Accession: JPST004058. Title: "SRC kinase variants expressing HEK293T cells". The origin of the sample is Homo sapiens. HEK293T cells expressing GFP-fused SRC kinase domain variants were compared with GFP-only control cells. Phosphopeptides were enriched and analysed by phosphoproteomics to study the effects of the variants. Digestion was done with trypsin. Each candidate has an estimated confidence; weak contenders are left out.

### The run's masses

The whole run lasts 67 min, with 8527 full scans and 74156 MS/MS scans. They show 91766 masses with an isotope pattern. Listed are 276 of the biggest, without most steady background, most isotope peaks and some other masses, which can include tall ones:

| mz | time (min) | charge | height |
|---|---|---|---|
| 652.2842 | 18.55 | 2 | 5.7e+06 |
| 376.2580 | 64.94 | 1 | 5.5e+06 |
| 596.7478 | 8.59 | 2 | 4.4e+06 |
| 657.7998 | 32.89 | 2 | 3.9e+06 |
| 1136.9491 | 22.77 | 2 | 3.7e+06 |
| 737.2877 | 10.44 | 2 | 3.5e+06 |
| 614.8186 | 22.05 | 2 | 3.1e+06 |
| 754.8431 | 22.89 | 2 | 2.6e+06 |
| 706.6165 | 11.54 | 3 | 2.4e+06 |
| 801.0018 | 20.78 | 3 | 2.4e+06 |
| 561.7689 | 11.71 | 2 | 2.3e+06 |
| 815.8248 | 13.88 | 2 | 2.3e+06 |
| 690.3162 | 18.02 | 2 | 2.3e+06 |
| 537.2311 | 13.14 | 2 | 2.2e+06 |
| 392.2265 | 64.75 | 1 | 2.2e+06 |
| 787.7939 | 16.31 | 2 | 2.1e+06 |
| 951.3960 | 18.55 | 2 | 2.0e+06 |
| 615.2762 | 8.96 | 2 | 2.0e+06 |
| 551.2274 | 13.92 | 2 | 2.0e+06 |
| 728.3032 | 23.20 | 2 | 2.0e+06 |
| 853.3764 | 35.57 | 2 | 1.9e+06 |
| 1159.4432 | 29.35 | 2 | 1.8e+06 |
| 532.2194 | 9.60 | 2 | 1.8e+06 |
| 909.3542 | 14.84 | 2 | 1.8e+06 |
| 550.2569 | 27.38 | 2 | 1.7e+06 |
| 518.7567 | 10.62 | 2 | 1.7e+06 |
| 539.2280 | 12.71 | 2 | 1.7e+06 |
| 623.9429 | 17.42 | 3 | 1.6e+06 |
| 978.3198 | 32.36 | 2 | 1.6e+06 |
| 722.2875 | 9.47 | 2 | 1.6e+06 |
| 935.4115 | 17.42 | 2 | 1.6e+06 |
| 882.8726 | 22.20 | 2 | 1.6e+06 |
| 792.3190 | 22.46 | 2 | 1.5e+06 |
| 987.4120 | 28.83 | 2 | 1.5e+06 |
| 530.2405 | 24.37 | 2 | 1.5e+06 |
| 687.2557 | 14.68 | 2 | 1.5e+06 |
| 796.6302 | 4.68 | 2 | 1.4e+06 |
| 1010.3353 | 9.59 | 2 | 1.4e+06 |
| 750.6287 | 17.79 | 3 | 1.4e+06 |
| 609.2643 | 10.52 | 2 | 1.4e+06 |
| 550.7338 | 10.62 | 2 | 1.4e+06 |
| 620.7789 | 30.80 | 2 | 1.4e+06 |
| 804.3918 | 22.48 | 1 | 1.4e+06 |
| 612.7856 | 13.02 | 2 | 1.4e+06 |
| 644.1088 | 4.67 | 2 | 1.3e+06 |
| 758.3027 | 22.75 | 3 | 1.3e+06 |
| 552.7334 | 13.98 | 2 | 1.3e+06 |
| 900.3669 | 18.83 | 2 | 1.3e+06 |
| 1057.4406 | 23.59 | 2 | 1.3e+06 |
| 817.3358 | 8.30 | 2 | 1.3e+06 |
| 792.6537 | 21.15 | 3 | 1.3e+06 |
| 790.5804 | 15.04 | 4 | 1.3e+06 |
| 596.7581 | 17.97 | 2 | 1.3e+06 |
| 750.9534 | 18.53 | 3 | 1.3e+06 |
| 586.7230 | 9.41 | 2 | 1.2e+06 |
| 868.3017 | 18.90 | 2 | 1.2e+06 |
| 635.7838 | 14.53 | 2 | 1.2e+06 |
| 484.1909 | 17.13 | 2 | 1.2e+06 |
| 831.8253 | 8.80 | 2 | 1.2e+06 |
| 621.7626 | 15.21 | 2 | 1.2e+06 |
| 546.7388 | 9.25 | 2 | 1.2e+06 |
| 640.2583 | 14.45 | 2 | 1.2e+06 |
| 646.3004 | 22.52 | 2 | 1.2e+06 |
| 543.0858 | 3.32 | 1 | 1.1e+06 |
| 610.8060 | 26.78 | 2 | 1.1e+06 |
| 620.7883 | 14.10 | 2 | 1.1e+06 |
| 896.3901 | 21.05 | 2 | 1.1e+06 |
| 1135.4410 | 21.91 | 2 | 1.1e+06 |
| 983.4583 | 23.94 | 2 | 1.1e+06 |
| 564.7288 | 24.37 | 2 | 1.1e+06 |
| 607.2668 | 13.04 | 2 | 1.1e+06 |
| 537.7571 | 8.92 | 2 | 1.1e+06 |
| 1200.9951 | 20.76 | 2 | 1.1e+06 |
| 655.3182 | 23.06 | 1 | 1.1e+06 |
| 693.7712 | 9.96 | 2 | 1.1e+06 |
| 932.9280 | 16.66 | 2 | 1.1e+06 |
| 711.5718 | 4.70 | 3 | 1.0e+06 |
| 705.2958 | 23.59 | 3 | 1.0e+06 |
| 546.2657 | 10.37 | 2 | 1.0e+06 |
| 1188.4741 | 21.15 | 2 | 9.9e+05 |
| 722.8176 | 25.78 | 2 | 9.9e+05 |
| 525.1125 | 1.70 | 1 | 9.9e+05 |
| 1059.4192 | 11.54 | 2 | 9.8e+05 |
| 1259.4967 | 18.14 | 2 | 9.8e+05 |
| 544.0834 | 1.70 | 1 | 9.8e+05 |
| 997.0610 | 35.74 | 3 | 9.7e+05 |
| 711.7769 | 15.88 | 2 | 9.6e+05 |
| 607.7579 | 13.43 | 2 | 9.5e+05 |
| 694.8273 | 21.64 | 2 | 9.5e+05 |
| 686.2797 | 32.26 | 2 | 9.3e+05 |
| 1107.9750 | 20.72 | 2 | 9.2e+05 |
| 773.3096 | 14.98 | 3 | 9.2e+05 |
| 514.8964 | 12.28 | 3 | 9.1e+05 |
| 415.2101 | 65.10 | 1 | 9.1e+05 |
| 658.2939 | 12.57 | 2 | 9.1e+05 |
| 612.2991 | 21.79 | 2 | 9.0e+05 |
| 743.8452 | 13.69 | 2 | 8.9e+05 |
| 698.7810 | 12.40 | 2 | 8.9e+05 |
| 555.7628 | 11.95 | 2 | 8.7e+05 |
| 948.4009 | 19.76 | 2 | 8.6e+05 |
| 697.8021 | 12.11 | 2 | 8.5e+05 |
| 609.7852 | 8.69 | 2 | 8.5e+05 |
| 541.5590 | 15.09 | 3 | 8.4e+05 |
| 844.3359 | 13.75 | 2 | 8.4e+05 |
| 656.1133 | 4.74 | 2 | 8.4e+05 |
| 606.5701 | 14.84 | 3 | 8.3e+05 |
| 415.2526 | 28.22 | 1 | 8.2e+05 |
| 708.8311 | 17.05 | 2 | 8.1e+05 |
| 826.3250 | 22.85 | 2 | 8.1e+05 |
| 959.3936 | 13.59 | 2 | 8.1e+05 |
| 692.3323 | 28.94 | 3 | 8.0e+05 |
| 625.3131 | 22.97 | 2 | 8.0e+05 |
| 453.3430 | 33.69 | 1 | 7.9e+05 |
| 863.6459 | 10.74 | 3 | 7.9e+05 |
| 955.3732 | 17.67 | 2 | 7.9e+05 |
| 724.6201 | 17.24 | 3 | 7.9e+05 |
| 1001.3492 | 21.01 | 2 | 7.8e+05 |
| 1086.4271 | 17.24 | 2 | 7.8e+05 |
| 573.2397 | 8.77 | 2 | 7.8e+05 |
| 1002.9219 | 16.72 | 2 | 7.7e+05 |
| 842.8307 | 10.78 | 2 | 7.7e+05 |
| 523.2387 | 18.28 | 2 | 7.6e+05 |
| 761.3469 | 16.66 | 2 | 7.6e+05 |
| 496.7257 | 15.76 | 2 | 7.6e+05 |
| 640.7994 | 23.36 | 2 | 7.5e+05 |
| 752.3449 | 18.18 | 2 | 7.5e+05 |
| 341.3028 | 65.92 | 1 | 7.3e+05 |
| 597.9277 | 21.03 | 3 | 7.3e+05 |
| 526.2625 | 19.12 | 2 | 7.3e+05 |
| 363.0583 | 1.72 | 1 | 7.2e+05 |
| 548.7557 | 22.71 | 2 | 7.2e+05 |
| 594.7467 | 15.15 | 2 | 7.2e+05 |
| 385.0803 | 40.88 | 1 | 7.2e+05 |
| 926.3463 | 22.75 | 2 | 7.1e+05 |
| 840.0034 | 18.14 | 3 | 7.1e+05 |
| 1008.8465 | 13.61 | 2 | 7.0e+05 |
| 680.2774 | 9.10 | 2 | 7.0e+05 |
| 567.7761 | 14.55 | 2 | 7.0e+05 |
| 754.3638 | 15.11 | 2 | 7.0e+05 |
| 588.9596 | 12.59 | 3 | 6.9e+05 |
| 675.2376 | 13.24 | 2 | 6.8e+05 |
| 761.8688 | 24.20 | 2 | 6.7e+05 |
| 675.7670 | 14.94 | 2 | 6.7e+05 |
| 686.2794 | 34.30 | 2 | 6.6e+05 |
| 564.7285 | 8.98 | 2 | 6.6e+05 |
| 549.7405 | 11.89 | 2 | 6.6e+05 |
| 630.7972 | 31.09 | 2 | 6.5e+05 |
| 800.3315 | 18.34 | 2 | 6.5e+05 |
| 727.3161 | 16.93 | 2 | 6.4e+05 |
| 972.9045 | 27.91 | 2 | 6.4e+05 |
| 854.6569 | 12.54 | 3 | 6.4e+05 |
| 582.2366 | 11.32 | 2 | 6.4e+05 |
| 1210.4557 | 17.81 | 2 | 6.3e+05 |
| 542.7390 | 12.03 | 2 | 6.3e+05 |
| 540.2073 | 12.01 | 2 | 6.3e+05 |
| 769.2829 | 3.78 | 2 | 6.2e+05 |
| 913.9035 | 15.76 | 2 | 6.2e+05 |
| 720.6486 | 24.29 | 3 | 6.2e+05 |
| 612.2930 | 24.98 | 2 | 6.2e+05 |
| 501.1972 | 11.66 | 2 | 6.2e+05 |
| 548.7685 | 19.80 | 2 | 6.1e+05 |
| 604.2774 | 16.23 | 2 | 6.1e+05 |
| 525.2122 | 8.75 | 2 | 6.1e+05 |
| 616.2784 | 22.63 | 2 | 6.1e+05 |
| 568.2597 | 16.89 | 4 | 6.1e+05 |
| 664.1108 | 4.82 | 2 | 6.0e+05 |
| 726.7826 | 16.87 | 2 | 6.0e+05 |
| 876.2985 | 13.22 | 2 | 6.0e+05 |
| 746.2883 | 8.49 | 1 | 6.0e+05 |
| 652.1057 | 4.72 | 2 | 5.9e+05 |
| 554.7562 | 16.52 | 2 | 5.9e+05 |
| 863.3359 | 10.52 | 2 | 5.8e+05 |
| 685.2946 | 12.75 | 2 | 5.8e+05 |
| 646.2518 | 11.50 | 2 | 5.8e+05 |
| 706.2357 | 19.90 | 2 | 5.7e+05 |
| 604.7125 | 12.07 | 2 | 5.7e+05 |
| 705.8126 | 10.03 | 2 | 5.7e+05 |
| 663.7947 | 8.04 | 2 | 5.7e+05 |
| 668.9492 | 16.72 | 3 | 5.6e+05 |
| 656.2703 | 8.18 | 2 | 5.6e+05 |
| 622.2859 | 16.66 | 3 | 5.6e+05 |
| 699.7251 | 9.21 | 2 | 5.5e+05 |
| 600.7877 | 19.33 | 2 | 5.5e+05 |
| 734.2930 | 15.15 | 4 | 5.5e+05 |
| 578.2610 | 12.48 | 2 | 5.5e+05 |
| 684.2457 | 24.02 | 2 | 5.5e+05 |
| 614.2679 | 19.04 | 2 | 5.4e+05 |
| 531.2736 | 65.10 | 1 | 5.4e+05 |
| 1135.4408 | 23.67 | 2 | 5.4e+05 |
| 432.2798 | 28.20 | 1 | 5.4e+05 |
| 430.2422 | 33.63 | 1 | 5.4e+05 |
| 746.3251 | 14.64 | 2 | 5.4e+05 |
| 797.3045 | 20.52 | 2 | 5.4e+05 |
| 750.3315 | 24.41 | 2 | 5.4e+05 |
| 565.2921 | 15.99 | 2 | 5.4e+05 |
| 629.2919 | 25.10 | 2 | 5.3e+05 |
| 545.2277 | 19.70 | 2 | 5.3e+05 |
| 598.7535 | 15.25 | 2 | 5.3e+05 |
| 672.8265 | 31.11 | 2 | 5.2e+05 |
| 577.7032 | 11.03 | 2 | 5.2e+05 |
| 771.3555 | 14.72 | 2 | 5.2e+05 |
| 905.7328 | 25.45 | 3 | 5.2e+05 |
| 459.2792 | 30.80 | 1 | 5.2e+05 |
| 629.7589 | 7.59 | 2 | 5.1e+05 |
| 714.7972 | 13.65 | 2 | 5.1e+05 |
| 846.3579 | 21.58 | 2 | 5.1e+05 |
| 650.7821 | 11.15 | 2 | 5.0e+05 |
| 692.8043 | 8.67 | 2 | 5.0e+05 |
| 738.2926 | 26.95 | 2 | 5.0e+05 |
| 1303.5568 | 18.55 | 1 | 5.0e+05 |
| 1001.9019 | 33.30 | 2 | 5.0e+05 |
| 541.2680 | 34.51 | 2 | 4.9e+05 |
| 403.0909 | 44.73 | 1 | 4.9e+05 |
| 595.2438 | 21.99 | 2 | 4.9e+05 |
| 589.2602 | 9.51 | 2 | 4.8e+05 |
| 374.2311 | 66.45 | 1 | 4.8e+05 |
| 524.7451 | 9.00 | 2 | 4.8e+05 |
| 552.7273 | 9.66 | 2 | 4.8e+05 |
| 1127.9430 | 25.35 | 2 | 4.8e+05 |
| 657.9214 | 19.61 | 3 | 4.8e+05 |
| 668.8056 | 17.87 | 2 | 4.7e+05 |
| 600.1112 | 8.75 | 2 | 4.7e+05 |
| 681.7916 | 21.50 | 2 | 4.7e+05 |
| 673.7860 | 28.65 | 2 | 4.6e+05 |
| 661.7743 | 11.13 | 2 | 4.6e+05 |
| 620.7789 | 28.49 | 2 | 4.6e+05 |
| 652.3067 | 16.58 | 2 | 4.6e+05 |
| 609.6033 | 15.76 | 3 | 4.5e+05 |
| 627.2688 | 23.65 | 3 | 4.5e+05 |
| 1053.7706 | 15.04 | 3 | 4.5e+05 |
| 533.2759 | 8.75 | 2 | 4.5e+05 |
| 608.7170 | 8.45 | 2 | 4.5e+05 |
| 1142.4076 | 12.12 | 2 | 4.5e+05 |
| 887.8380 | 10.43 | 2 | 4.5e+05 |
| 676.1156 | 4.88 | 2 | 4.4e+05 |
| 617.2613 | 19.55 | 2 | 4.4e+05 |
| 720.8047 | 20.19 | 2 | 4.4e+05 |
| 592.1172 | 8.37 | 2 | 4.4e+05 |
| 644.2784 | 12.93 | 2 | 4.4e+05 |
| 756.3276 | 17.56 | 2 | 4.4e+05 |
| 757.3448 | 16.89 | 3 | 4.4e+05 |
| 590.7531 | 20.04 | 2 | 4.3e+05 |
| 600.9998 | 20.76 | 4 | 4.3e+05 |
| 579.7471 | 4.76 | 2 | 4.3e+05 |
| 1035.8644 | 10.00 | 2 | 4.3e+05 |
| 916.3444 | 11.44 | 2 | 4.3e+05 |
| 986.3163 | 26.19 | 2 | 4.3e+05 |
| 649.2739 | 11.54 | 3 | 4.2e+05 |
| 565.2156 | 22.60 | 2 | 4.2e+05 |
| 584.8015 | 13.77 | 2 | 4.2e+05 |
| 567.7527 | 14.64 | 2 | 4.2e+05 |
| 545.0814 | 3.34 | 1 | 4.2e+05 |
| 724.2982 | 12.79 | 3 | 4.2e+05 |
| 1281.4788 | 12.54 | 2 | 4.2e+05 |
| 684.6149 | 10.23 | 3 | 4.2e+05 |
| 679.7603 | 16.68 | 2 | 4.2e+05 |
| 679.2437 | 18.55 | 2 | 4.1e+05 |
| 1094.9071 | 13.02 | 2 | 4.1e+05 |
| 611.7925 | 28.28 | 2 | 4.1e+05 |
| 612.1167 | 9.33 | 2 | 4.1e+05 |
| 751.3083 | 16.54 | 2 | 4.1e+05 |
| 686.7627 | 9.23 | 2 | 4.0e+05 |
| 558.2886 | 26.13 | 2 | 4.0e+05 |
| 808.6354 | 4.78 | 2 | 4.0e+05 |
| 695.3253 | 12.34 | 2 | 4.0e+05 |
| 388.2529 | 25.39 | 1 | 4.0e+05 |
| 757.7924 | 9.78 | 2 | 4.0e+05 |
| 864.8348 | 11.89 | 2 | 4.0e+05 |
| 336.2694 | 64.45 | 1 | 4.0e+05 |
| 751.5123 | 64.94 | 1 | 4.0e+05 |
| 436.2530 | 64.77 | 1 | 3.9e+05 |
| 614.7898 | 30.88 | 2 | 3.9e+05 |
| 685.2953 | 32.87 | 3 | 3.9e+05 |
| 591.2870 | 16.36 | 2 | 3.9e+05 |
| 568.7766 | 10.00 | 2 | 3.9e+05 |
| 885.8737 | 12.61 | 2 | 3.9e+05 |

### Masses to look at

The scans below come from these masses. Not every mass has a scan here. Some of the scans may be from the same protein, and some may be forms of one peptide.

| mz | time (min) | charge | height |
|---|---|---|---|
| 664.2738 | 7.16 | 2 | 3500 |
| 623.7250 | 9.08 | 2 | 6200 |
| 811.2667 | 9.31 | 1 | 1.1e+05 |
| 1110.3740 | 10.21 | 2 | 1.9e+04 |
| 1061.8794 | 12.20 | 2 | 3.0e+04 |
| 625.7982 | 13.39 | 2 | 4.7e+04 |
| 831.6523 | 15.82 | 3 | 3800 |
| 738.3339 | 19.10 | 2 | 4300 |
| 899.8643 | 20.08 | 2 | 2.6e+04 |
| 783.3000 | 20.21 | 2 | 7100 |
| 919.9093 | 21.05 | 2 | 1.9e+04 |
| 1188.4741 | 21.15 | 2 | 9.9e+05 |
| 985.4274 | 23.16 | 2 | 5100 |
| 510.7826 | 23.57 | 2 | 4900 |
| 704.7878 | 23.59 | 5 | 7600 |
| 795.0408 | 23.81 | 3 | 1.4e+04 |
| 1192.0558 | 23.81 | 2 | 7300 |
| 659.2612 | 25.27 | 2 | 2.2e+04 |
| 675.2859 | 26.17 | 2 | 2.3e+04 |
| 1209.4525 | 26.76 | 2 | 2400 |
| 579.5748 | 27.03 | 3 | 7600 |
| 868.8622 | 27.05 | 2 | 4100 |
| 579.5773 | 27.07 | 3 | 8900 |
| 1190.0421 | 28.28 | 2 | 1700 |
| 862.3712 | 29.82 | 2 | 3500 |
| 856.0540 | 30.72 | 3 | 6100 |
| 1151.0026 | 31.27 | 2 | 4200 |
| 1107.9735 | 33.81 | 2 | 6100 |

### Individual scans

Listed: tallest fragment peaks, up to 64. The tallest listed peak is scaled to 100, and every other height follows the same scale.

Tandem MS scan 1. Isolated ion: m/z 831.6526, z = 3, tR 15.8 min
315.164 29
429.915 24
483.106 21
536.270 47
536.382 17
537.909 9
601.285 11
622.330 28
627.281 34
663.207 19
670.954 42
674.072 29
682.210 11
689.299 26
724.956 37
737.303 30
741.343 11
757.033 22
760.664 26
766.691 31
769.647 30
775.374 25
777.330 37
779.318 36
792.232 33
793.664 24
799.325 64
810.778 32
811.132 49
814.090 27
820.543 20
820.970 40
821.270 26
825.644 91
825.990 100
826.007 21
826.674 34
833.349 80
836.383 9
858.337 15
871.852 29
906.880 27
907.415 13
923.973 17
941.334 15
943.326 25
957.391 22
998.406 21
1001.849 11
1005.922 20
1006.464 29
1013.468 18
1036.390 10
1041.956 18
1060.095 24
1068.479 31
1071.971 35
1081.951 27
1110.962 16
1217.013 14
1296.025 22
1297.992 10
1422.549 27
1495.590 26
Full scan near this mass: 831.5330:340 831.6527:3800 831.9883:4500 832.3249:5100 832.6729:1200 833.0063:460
Identified fragments: 627.281 [y11++], 906.880 [y16++], 957.391 [y17++ +T], 1005.922 [y18++ +P], 483.106 [b4], 663.207 [b6-H2O], 821.270 [b8-H3PO4], 825.644 [parent-H2O+++], 825.990 [parent-NH3+++]
What it could be: {"EGES[Phospho]PTAS[Phospho]PHSSATDDLHHSDR": "about even, 50%"}
Source protein: E3 ubiquitin-protein ligase RNF220 (RNF220, Q5VTB9), if the peptide is right

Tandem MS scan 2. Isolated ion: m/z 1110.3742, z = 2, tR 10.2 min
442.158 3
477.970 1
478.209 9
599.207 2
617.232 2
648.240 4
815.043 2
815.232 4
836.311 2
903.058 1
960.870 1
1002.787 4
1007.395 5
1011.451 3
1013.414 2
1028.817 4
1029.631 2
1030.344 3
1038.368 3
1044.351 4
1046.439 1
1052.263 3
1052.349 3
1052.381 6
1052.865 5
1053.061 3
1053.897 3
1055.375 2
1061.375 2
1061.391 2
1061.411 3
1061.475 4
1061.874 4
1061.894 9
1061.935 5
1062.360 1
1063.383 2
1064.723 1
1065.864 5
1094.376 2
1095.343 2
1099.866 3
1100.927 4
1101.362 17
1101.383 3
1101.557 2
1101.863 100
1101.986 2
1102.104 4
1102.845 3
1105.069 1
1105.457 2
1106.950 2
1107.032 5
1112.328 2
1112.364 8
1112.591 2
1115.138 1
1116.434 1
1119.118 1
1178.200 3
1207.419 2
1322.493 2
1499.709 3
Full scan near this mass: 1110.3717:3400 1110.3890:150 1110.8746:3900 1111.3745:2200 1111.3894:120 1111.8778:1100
Identified fragments: 478.209 [y4], 836.311 [y7 +DNE], 1322.493 [y10 +RY[Phospho]S], 599.207 [b6-NH3], 1028.817 [b17-NH3++], 1061.391 [parent-H3PO4++], 1101.362 [parent-H2O++], 1101.863 [parent-NH3++]
What it could be: {"QNGSNDS[Phospho]DRY[Phospho]SDNEEDSK": "less likely, 20%", "QNGSNDS[Phospho]DRYS[Phospho]DNEEDSK": "less likely, 10%", "QNGSNDS[Phospho]DRYSDNEEDS[Phospho]K": "less likely, 10%", "QNGSNDSDRY[Phospho]S[Phospho]DNEEDSK": "less likely, 5%"}
Source protein: Lamina-associated polypeptide 2, isoforms beta/gamma (TMPO, P42167), if the peptide is right

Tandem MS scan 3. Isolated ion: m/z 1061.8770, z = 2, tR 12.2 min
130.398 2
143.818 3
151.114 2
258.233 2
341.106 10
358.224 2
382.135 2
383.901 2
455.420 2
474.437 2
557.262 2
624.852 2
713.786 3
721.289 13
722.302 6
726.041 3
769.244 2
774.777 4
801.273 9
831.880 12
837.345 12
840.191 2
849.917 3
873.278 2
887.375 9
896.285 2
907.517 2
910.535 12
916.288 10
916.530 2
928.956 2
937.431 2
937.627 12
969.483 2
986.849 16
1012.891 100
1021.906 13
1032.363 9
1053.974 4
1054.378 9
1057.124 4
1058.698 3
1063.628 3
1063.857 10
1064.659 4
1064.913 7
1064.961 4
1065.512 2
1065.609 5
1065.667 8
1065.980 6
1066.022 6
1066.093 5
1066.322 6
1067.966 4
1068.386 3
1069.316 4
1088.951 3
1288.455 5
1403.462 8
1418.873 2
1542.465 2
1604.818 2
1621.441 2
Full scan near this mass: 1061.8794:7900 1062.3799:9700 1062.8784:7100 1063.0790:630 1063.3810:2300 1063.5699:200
Identified fragments: 916.288 [y7], 801.273 [b8], 713.786 [y12-H3PO4++], 774.777 [b14-NH3++], 1012.891 [parent-H3PO4++]
What it could be: {"[Gln->pyro-Glu]-QNGSNDSDRYSDNEEDS[Phospho]K": "less likely, 25%", "[Gln->pyro-Glu]-QNGSNDSDRYS[Phospho]DNEEDSK": "less likely, 20%", "[Gln->pyro-Glu]-QNGSNDS[Phospho]DRYSDNEEDSK": "less likely, 10%"}
Source protein: Lamina-associated polypeptide 2, isoforms beta/gamma (TMPO, P42167), if the peptide is right

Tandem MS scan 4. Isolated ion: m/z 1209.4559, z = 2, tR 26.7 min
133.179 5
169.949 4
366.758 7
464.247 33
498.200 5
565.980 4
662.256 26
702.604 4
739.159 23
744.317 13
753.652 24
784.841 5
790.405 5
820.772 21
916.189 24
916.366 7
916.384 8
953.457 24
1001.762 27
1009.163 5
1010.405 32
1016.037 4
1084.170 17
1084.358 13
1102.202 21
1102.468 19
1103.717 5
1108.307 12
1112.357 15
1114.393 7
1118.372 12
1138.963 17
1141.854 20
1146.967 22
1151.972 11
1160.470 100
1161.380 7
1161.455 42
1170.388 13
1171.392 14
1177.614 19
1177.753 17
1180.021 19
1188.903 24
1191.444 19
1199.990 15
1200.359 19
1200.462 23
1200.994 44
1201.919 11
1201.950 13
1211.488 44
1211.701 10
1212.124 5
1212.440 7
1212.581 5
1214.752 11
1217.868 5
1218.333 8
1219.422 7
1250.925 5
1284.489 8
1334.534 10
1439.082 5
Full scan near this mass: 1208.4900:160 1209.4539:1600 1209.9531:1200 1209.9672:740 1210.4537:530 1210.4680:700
Identified fragments: 1084.358 [y10], 1171.392 [y11 +S], 744.317 [b6], 916.366 [b8 +GD], 1160.470 [parent-H3PO4++], 1200.462 [parent-H2O++]
What it could be: {"RDDIEDGDSMISSATS[Phospho]DTGS[Phospho]AK": "less likely, 15%", "RDDIEDGDSMISSATSDT[Phospho]GS[Phospho]AK": "less likely, 5%", "RDDIEDGDSMISSAT[Phospho]S[Phospho]DTGSAK": "less likely, 5%", "RDDIEDGDSMISSATS[Phospho]DT[Phospho]GSAK": "less likely, 5%"}
Source protein: Protein polybromo-1 (PBRM1, Q86U86), if the peptide is right

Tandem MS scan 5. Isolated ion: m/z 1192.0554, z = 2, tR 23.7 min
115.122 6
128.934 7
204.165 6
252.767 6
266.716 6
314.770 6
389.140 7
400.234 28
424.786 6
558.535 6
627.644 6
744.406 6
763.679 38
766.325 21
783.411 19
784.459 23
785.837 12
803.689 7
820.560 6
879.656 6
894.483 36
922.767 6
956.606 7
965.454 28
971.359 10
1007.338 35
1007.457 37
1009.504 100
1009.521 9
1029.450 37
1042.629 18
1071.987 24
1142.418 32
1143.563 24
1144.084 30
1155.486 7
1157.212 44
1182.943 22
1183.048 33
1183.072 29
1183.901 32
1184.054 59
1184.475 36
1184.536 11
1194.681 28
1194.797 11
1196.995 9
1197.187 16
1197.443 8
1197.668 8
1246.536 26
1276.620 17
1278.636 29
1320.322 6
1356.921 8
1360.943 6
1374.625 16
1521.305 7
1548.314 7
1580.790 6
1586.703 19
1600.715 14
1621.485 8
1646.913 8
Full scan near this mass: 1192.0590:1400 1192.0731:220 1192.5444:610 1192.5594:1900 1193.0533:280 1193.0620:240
Identified fragments: 400.234 [y3 +PQR], 783.411 [y8], 1009.504 [y10 +PE], 1586.703 [y15], 1007.457 [y20++], 1246.536 [b12], 1374.625 [b13 +Q], 1600.715 [b15 +PE], 1276.620 [b13-H3PO4], 1183.048 [parent-H2O++]
What it could be: {"LQQGAGLES[Phospho]PQGQPEPGAASPQR": "highly likely, 90%"}
Source protein: Coiled-coil domain-containing protein 86 (CCDC86, Q9H6F5)

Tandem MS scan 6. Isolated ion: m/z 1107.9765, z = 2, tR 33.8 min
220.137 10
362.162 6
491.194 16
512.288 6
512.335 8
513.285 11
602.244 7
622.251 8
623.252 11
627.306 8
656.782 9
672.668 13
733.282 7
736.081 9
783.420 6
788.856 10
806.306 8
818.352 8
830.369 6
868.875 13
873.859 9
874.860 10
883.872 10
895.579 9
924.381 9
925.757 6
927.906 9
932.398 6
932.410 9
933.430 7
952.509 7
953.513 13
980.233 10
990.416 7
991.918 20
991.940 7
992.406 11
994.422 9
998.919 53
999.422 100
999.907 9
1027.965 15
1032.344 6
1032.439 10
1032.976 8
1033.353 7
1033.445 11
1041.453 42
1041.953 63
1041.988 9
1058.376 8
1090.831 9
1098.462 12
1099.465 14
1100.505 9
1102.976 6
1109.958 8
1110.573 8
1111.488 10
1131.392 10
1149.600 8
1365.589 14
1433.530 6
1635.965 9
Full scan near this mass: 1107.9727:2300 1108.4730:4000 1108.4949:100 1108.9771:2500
Identified fragments: 362.162 [y3 +EVD], 491.194 [y4 +E], 998.919 [y17++], 512.288 [b5], 627.306 [b6 +D], 783.420 [b7 +R], 1149.600 [b11], 991.918 [b17++], 1041.453 [b18++ +V], 990.416 [y17-NH3++], 788.856 [b14-NH3++], 1032.439 [b18-H2O++], 1099.465 [parent-NH3++], 999.422 [y17++ iso1], 1041.953 [b18++ iso1]
What it could be: {"FAPPVDRPAPTY[Phospho]SNMEEVD": "more likely than not, 70%", "FAPPVDRPAPTYS[Phospho]NMEEVD": "less likely, 30%"}
Source protein: Isoform 3 of Ubiquitin carboxyl-terminal hydrolase 19 (USP19, O94966-3) (or a close relative)

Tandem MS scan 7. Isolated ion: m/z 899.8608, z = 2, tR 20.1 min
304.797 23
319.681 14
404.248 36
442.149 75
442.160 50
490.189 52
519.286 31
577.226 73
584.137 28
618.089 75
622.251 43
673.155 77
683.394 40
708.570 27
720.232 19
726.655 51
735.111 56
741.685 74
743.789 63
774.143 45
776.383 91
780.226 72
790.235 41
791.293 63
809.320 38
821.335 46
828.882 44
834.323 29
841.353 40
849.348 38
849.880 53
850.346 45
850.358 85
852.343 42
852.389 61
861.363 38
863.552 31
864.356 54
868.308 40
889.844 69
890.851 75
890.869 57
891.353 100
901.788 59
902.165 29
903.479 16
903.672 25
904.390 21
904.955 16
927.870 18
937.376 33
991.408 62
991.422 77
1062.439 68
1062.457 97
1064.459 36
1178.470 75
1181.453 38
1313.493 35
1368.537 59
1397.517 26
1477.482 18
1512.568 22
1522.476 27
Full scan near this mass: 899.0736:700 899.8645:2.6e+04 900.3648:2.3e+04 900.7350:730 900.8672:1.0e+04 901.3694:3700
Identified fragments: 404.248 [y4], 519.286 [y5 +D], 991.408 [y8 +QTY[Phospho]], 1062.457 [y9 +A], 622.251 [b6], 442.160 [b5-NH3], 791.293 [b8-NH3], 890.851 [parent-H2O++], 891.353 [parent-NH3++]
What it could be: {"QGSDAYDAQTY[Phospho]DVASK": "more likely than not, 65%", "QGSDAYDAQT[Phospho]YDVASK": "less likely, 25%"}
Source protein: Midasin (MDN1, Q9NU22)

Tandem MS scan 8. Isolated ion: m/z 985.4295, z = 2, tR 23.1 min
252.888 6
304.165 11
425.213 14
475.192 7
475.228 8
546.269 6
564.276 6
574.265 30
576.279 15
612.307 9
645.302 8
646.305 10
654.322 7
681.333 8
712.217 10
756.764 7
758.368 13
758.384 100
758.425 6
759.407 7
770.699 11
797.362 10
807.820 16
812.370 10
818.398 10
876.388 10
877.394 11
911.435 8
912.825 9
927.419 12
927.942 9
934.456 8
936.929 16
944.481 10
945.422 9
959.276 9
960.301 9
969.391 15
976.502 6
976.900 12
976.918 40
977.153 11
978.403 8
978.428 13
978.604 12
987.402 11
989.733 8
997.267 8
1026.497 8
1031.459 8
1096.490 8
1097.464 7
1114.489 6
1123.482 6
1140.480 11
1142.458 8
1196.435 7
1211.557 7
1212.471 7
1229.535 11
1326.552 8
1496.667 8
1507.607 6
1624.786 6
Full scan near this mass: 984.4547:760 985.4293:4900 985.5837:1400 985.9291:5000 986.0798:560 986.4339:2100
Identified fragments: 304.165 [y2 +ER], 564.276 [y4 +PY], 758.384 [y6 +PP], 1140.480 [y9 +NST[Phospho]], 812.370 [y15++], 876.388 [y16++ +Q], 475.192 [b5], 574.265 [b6 +V], 645.302 [b7 +A], 1031.459 [b11], 1212.471 [b12 +T[Phospho]], 546.269 [y4-H2O], 1114.489 [b12-H3PO4], 1211.557 [b13-H3PO4], 976.918 [parent-NH3++]
What it could be: {"MSQGAVANANST[Phospho]PPPYER": "more likely than not, 70%", "MSQGAVANANS[Phospho]TPPPYER": "less likely, 25%"}
Source protein: RNA-binding protein 14 (RBM14, Q96PK6)

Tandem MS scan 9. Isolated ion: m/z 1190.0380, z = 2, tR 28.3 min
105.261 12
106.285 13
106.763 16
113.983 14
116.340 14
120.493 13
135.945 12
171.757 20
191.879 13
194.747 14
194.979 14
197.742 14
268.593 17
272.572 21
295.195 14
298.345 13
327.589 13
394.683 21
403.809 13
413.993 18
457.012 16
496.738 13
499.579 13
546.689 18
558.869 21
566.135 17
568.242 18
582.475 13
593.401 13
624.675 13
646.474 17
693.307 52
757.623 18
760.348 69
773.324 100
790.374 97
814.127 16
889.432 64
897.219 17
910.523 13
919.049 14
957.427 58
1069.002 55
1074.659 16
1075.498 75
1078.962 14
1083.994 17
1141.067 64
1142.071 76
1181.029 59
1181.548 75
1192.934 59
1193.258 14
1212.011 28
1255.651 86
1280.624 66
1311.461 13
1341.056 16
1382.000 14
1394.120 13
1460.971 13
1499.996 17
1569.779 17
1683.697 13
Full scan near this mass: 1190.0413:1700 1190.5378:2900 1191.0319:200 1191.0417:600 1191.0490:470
Identified fragments: 693.307 [y6], 889.432 [y8 +VP], 1255.651 [y12], 1075.498 [y20++], 957.427 [b9], 773.324 [y7-NH3], 1141.067 [parent-H3PO4++], 1181.029 [parent-H2O++], 1181.548 [parent-NH3++]
What it could be: {"NDHLTSTTSS[Phospho]PGVIVPESSENK": "about even, 55%"}
Source protein: Geminin (GMNN, O75496), if the peptide is right

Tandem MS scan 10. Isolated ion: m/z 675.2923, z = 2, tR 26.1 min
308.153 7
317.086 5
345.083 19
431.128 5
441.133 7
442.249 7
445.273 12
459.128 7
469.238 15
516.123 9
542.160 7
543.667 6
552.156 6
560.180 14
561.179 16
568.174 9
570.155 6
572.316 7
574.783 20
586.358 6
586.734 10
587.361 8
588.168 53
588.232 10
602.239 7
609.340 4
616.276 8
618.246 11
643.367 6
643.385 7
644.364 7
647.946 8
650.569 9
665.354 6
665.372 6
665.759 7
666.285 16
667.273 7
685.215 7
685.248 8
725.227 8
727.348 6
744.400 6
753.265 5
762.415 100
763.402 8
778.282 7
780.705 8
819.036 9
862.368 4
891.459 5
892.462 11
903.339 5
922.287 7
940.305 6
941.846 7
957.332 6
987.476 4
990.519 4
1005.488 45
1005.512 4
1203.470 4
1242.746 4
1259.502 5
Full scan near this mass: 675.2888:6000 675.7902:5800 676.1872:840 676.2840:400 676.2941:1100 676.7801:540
Identified fragments: 665.354 [y6], 762.415 [y7 +P], 891.459 [y8 +E], 1005.488 [y9 +N], 345.083 [b2 +TY[Phospho]], 459.128 [b3 +N], 588.168 [b4 +E], 685.215 [b5 +P], 957.332 [b8 +GSQ], 1203.470 [b10 +VF], 744.400 [y7-H2O], 987.476 [y9-H2O], 570.155 [b4-H2O], 725.227 [b6-NH3], 940.305 [b8-NH3], 317.086 [a2], 431.128 [a3], 666.285 [parent-H2O++], 469.238 [internal PGSQV]
What it could be: {"TY[Phospho]NEPGSQVFK": "almost certain, 99%"}
Source protein: Protein polybromo-1 (PBRM1, Q86U86)

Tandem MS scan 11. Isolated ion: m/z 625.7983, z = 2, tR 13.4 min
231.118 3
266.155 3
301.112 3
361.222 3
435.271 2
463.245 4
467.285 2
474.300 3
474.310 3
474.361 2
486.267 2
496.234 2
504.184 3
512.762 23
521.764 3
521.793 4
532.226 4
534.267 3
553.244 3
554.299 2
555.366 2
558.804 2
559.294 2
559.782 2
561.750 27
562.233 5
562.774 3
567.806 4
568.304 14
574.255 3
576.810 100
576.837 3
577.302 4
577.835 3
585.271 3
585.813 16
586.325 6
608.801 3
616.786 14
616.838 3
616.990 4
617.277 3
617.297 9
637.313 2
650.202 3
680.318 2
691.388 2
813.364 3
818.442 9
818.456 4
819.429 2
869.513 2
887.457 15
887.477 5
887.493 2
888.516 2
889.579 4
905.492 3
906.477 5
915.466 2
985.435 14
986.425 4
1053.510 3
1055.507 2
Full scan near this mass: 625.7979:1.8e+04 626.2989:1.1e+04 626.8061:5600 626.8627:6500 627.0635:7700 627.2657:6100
Identified fragments: 361.222 [y3 +VSR], 474.300 [y4 +L], 818.442 [y7 +QTD], 985.435 [y8 +S[Phospho]], 561.750 [y9++ +H], 887.457 [y8-H3PO4], 512.762 [y9-H3PO4++], 553.244 [y9-NH3++], 463.245 [b4-H3PO4], 576.810 [parent-H3PO4++], 616.786 [parent-H2O++], 617.277 [parent-NH3++]
What it could be: {"KHS[Phospho]QTDLVSR": "highly likely, 90%", "KHSQT[Phospho]DLVSR": "less likely, 5%"}
Source protein: Tumor protein p53-inducible protein 11 (TP53I11, O14683)

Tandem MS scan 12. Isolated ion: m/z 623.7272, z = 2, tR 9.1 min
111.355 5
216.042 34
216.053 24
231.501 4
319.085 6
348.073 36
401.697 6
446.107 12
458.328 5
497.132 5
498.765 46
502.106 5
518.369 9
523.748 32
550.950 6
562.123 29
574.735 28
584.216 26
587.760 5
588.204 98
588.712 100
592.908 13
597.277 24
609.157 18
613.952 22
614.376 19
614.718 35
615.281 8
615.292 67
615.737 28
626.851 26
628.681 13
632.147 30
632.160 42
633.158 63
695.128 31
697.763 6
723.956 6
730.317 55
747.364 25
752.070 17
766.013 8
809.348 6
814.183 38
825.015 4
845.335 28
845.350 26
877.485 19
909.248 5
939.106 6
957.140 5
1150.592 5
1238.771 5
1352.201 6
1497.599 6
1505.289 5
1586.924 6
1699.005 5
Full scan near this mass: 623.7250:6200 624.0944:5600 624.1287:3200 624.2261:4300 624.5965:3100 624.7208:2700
Identified fragments: 615.292 [y4], 730.317 [y5 +D], 845.350 [y6 +D], 588.204 [y8++ +SY[Phospho]], 632.160 [b5], 597.277 [y4-H2O], 574.735 [parent-H3PO4++], 614.718 [parent-H2O++], 584.216 [internal DPY[Phospho]K], 216.042 [immonium Y(ph)], 588.712 [y8++ iso1]
What it could be: {"ASY[Phospho]DDPY[Phospho]KK": "highly likely, 95%"}
Source protein: RNA-binding protein 14 (RBM14, Q96PK6)

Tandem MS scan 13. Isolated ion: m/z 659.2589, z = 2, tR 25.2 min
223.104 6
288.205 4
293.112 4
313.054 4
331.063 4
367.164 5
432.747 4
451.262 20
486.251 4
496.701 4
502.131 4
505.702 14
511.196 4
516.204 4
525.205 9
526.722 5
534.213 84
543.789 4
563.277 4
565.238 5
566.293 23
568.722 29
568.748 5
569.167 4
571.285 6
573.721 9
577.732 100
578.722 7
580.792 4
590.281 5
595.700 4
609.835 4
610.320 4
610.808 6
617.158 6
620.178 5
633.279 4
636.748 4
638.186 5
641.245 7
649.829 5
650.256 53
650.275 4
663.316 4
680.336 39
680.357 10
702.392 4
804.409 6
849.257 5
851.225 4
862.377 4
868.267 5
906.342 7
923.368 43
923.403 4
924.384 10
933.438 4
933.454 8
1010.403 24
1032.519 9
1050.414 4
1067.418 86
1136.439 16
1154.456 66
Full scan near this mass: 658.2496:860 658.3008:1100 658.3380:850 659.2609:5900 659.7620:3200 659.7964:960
Identified fragments: 288.205 [y2 +LR], 451.262 [y3 +Y], 566.293 [y4 +D], 680.336 [y5 +N], 923.368 [y6 +Y[Phospho]], 1010.403 [y7 +S], 505.702 [y7++], 1067.418 [y8 +G], 534.213 [y8++], 1154.456 [y9 +S], 577.732 [y9++], 638.186 [b5], 663.316 [y5-NH3], 906.342 [y6-NH3], 496.701 [y7-H2O++], 525.205 [y8-H2O++], 1136.439 [y9-H2O], 568.722 [y9-H2O++], 620.178 [b5-H2O], 849.257 [b7-H2O], 223.104 [a2], 650.256 [parent-H2O++], 502.131 [internal GSY[Phospho]N]
What it could be: {"YSGSY[Phospho]NDYLR": "almost certain, 99%"}
Source protein: RNA-binding protein 14 (RBM14, Q96PK6)

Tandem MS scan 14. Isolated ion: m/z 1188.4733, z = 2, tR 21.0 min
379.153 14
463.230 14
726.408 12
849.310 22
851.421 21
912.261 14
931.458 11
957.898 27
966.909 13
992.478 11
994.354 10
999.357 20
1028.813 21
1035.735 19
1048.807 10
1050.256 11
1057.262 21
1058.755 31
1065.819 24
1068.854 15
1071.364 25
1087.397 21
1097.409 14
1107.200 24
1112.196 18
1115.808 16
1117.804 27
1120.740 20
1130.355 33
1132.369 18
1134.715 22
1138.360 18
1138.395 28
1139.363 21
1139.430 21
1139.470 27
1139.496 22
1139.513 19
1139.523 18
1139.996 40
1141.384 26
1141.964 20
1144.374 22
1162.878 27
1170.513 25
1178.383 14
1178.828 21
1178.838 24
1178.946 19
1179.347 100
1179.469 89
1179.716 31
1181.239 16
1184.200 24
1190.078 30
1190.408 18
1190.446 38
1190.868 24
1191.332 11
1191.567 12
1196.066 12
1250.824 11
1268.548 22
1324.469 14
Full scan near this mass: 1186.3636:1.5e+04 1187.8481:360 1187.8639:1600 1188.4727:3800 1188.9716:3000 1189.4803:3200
Identified fragments: -
What it could be: none found

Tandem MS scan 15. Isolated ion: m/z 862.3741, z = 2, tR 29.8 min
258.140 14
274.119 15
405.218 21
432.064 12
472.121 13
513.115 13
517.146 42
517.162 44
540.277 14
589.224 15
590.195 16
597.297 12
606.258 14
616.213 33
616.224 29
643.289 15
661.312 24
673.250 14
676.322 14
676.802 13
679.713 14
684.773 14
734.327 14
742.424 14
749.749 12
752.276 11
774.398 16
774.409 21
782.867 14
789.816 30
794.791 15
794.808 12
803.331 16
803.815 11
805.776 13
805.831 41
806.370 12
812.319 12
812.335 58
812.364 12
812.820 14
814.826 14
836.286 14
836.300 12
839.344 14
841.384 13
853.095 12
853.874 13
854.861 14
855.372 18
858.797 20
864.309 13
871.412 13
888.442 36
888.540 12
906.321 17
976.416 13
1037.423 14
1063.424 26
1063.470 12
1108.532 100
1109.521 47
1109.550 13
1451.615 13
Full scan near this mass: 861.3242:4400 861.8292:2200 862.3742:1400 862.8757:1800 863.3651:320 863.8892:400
Identified fragments: 661.312 [y5], 774.398 [y6 +I], 888.442 [y7 +N], 1108.532 [y9 +GY], 805.831 [y12++ +C[Carbamidomethyl]Y[Phospho]V], 274.119 [b2 +LC[Carbamidomethyl]], 517.146 [b3 +Y[Phospho]], 616.224 [b4 +V], 673.250 [b5 +G], 836.300 [b6 +Y], 1063.424 [b8 +NI], 258.140 [y2-NH3], 871.412 [y7-NH3], 853.874 [parent-NH3++]
What it could be: {"LC[Carbamidomethyl]Y[Phospho]VGYNIEQEQK": "almost certain, 99%"}
Source protein: Actin-related protein 2 (ACTR2, P61160)

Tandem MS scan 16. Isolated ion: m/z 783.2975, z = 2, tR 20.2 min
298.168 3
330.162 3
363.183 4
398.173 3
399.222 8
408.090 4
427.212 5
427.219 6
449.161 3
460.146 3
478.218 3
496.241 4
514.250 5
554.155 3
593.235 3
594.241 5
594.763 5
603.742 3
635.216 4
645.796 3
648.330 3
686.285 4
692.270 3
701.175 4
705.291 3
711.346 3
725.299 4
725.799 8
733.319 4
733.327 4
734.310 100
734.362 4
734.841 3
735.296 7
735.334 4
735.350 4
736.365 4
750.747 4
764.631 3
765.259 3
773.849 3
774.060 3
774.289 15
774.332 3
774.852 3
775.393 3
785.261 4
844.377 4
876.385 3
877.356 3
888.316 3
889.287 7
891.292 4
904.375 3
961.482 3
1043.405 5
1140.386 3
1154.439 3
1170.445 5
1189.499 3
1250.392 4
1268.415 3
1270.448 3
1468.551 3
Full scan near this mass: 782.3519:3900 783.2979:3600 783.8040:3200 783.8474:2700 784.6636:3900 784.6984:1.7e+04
Identified fragments: 363.183 [y3 +ESK], 478.218 [y4 +D], 593.235 [y5 +D], 889.287 [y7 +S[Phospho]E], 1268.415 [y10 +ESY], 1468.551 [y12 +SI], 427.219 [b4], 514.250 [b5 +S], 1170.445 [y10-H3PO4], 1250.392 [y10-H2O], 496.241 [b5-H2O], 399.222 [a4], 734.310 [parent-H3PO4++], 774.289 [parent-H2O++]
What it could be: {"PSIESYS[Phospho]EDDESK": "highly likely, 95%"}
Source protein: Adenomatous polyposis coli protein (APC, P25054)

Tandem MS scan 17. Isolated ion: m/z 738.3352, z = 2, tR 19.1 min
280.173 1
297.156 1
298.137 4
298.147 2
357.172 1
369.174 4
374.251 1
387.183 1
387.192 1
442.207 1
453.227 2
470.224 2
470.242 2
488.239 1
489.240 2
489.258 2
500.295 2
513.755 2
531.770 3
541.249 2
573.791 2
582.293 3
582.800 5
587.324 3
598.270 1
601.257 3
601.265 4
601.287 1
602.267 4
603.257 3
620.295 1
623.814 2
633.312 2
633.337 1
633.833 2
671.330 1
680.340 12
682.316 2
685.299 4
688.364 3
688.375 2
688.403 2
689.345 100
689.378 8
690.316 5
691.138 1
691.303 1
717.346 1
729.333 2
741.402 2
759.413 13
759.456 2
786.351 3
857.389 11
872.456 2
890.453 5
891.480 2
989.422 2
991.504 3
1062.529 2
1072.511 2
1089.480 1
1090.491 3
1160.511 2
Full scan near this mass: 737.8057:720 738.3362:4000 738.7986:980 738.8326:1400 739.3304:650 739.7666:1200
Identified fragments: 374.251 [y3 +ARK], 541.249 [y4 +S[Phospho]], 598.270 [y5 +G], 685.299 [y6 +S], 786.351 [y7 +T], 857.389 [y8 +A], 1089.480 [y10 +TM], 1160.511 [y11 +A], 387.183 [b4], 488.239 [b5 +T], 690.316 [b7 +MA], 500.295 [y5-H3PO4], 587.324 [y6-H3PO4], 688.375 [y7-H3PO4], 759.413 [y8-H3PO4], 890.453 [y9-H3PO4], 991.504 [y10-H3PO4], 1062.529 [y11-H3PO4], 531.770 [y11-H3PO4++], 582.293 [y12-H3PO4++], 298.137 [b3-H2O], 369.174 [b4-H2O], 470.224 [b5-H2O], 601.265 [b6-H2O], 689.345 [parent-H3PO4++], 729.333 [parent-H2O++]
What it could be: {"[Acetyl]-ATTATMATSGS[Phospho]ARK": "almost certain, 99%"}
Source protein: Eukaryotic initiation factor 4A-III (EIF4A3, P38919)

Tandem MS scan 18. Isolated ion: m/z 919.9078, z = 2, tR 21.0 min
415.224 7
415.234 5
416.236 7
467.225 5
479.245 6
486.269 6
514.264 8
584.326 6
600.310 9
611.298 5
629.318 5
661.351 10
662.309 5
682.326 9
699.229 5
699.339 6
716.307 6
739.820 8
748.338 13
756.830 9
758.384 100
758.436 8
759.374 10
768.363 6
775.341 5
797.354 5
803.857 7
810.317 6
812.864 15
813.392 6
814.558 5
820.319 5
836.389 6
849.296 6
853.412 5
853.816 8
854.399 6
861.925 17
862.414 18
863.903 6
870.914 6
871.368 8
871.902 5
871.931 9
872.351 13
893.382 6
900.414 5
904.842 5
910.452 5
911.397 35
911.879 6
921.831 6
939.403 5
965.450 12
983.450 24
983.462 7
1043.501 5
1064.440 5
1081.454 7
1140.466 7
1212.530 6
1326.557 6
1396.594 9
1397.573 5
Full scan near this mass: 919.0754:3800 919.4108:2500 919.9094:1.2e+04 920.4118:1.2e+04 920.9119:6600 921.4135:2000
Identified fragments: 467.225 [y3 +YER], 758.384 [y6 +PPP], 939.403 [y7 +T[Phospho]], 1140.466 [y9 +NS], 1396.594 [y12 +ANA], 748.338 [y13++ +V], 514.264 [b6], 699.339 [b8 +NA], 813.392 [b9 +N], 900.414 [b10 +S], 739.820 [y13-NH3++], 775.341 [y14-NH3++], 803.857 [y15-NH3++], 682.326 [b8-NH3], 983.450 [b11-H3PO4], 486.269 [a6], 870.914 [parent-H3PO4++], 911.397 [parent-NH3++]
What it could be: {"SQGAVANANST[Phospho]PPPYER": "highly likely, 95%"}
Source protein: RNA-binding protein 14 (RBM14, Q96PK6)

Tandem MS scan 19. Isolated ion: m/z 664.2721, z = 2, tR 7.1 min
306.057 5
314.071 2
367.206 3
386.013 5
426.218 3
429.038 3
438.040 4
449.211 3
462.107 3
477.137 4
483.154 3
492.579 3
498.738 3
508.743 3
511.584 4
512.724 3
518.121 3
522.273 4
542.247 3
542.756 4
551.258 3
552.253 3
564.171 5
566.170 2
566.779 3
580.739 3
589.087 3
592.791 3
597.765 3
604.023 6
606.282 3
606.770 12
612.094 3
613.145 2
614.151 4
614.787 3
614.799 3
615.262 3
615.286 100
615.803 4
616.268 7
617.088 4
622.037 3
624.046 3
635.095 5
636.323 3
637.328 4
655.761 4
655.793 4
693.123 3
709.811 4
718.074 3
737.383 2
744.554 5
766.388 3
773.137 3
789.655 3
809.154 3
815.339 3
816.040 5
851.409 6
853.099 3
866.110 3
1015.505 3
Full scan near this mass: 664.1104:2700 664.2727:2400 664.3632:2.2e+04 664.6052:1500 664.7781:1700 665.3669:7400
Identified fragments: 314.071 [y2 +S[Phospho]Q], 477.137 [y3 +Y], 564.171 [y4 +S], 522.273 [b4], 636.323 [b5 +N], 851.409 [b7 +QS], 426.218 [b7++], 367.206 [b3-H2O], 498.738 [b8-H2O++], 542.247 [b9-H3PO4++], 615.286 [parent-H3PO4++], 655.761 [parent-NH3++]
What it could be: {"RVEHNQSYS[Phospho]Q": "about even, 45%", "RVEHNQSY[Phospho]SQ": "less likely, 10%"}
Source protein: Lamina-associated polypeptide 2, isoforms beta/gamma (TMPO, P42167), if the peptide is right

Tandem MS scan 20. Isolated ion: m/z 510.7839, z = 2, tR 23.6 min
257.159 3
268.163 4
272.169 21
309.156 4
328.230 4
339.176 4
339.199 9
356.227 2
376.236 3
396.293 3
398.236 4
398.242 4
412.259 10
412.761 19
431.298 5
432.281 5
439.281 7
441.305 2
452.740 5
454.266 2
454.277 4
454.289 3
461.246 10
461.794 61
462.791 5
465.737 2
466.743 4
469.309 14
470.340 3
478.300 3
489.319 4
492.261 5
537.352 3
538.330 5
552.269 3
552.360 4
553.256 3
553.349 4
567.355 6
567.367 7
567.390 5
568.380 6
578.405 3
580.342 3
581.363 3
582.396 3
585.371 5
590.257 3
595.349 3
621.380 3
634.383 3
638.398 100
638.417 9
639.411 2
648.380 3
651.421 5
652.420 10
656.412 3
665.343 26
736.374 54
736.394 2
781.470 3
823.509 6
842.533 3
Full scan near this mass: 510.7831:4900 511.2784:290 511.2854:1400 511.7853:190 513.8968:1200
Identified fragments: 665.343 [y5], 356.227 [b3 +KVQ], 469.309 [b4 +L], 582.396 [b5 +L], 454.277 [y4-H3PO4], 567.367 [y5-H3PO4], 339.199 [b3-NH3], 328.230 [a3], 461.794 [parent-H3PO4++]
What it could be: {"KVQLLPS[Phospho]R": "about even, 60%", "VKQLLPS[Phospho]R": "less likely, 20%"}
Source protein: Nuclear envelope pore membrane protein POM 121 (POM121, Q96HA1) (or a close relative), if the peptide is right

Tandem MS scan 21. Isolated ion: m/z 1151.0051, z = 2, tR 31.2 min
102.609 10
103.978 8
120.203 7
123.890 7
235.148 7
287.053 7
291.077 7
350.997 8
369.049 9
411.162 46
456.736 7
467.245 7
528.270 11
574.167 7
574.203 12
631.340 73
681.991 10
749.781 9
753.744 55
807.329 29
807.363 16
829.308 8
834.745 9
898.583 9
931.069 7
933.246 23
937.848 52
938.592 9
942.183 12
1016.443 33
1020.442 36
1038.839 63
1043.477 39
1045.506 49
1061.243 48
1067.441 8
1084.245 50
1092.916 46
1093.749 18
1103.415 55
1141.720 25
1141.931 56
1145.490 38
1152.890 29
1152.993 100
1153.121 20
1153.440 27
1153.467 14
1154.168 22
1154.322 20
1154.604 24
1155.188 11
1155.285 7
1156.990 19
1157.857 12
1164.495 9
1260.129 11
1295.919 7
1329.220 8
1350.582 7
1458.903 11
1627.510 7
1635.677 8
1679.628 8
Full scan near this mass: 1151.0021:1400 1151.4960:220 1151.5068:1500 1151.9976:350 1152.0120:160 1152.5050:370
Identified fragments: -
What it could be: unassigned

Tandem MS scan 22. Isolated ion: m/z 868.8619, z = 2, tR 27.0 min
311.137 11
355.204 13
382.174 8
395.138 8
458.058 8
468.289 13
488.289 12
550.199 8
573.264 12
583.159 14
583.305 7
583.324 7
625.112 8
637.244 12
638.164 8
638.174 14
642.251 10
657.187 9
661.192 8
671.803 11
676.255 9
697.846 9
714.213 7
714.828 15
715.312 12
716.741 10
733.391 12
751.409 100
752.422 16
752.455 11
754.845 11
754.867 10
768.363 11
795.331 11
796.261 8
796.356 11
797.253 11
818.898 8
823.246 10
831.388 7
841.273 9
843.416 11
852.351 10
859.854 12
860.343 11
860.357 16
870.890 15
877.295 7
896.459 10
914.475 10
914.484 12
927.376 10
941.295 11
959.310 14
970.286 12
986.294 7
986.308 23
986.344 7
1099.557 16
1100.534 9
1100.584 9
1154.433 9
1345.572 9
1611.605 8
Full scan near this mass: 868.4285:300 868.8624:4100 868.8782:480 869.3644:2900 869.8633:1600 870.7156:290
Identified fragments: 355.204 [y3 +AHK], 468.289 [y4 +L], 583.324 [y5 +D], 751.409 [y7 +PA], 914.475 [y8 +Y], 1099.557 [y10 +GQ], 671.803 [y11++ +Y[Phospho]], 715.312 [y12++ +S], 795.331 [y13++ +C[Carbamidomethyl]], 395.138 [b3 +FC[Carbamidomethyl]S], 638.164 [b4 +Y[Phospho]], 823.246 [b6 +GQ], 986.308 [b7 +Y], 733.391 [y7-H2O], 896.459 [y8-H2O], 859.854 [parent-H2O++], 860.343 [parent-NH3++], 860.357 [parent-H2O++ iso1]
What it could be: {"FC[Carbamidomethyl]SY[Phospho]GQYPADLAHK": "almost certain, 99%"}
Source protein: Adenomatous polyposis coli protein (APC, P25054)

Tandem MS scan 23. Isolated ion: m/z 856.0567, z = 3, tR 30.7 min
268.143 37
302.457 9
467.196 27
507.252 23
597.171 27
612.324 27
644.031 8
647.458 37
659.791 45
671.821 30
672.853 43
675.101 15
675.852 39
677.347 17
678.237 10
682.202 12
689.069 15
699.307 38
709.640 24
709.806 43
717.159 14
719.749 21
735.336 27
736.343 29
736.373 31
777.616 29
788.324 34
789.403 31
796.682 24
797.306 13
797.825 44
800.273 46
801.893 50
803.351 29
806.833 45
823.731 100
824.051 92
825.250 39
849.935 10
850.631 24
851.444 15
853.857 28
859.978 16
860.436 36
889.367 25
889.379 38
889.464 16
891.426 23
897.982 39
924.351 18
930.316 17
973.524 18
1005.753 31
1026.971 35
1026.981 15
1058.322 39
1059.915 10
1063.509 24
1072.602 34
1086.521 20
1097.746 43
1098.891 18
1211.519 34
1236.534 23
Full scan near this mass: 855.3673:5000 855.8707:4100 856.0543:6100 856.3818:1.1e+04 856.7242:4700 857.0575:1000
Identified fragments: 789.403 [y7], 860.436 [y8 +A], 973.524 [y9 +L], 1072.602 [y10 +V], 1026.971 [y18++], 797.306 [b14++], 853.857 [b15++ +L], 889.379 [b16++ +A], 1211.519 [b11-H3PO4], 788.324 [b14-H2O++]
What it could be: {"PSEEAPKC[Carbamidomethyl]S[Phospho]QDQGVLASELAQNK": "more likely than not, 75%", "PS[Phospho]EEAPKC[Carbamidomethyl]SQDQGVLASELAQNK": "less likely, 5%"}
Source protein: Coiled-coil domain-containing protein 86 (CCDC86, Q9H6F5), if the peptide is right

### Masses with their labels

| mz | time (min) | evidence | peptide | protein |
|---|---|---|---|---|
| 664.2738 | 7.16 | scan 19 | RVEHNQSYS[Phospho]Q (only a guess) | TMPO, if the peptide is right |
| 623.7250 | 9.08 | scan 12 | ASY[Phospho]DDPY[Phospho]KK | RBM14 |
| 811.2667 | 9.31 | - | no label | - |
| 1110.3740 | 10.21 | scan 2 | QNGSNDS[Phospho]DRY[Phospho]SDNEEDSK (only a guess) | TMPO, if the peptide is right |
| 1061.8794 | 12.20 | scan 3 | [Gln->pyro-Glu]-QNGSNDSDRYSDNEEDS[Phospho]K (only a guess) | TMPO, if the peptide is right |
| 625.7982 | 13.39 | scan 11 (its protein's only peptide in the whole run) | KHS[Phospho]QTDLVSR (site uncertain) | TP53I11 (rests on one peptide) |
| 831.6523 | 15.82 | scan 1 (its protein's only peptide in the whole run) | EGES[Phospho]PTAS[Phospho]PHSSATDDLHHSDR (uncertain) | RNF220, if the peptide is right (rests on one peptide) |
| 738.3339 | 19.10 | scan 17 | [Acetyl]-ATTATMATSGS[Phospho]ARK | EIF4A3 |
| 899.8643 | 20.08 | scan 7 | QGSDAYDAQTY[Phospho]DVASK (site uncertain) | MDN1 |
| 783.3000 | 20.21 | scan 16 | PSIESYS[Phospho]EDDESK | APC |
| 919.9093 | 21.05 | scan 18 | SQGAVANANST[Phospho]PPPYER | RBM14 |
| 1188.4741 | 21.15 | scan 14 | no label | - |
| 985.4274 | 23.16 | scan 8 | MSQGAVANANST[Phospho]PPPYER (site uncertain) | RBM14 |
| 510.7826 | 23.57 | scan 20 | KVQLLPS[Phospho]R (uncertain) | POM121 (or a close relative), if the peptide is right |
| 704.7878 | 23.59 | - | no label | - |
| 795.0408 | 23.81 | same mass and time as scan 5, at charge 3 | LQQGAGLES[Phospho]PQGQPEPGAASPQR | CCDC86 |
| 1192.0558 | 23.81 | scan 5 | LQQGAGLES[Phospho]PQGQPEPGAASPQR | CCDC86 |
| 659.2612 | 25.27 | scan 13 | YSGSY[Phospho]NDYLR | RBM14 |
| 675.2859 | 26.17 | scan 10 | TY[Phospho]NEPGSQVFK | PBRM1 |
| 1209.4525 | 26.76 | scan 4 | RDDIEDGDSMISSATS[Phospho]DTGS[Phospho]AK (only a guess) | PBRM1, if the peptide is right |
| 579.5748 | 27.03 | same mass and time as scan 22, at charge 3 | FC[Carbamidomethyl]SY[Phospho]GQYPADLAHK | APC |
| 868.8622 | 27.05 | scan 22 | FC[Carbamidomethyl]SY[Phospho]GQYPADLAHK | APC |
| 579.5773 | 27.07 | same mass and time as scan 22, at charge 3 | FC[Carbamidomethyl]SY[Phospho]GQYPADLAHK | APC |
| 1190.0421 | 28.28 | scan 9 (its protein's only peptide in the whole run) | NDHLTSTTSS[Phospho]PGVIVPESSENK (uncertain) | GMNN, if the peptide is right (rests on one peptide) |
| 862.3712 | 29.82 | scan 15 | LC[Carbamidomethyl]Y[Phospho]VGYNIEQEQK | ACTR2 |
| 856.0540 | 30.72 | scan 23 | PSEEAPKC[Carbamidomethyl]S[Phospho]QDQGVLASELAQNK (uncertain) | CCDC86, if the peptide is right |
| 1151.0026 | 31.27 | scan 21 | no label | - |
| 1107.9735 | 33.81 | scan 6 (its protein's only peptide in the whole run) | FAPPVDRPAPTY[Phospho]SNMEEVD (site uncertain) | USP19 (or a close relative) (rests on one peptide) |

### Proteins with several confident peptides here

- Scans 8, 12, 13 and 18: 4 peptides of RNA-binding protein 14 (RBM14, Q96PK6). These scans cover residues 561-578, 586-594 and 648-657 of its 669 residues.
- Scans 16 and 22: 2 peptides of Adenomatous polyposis coli protein (APC, P25054). These scans cover residues 981-1007 of its 2843 residues.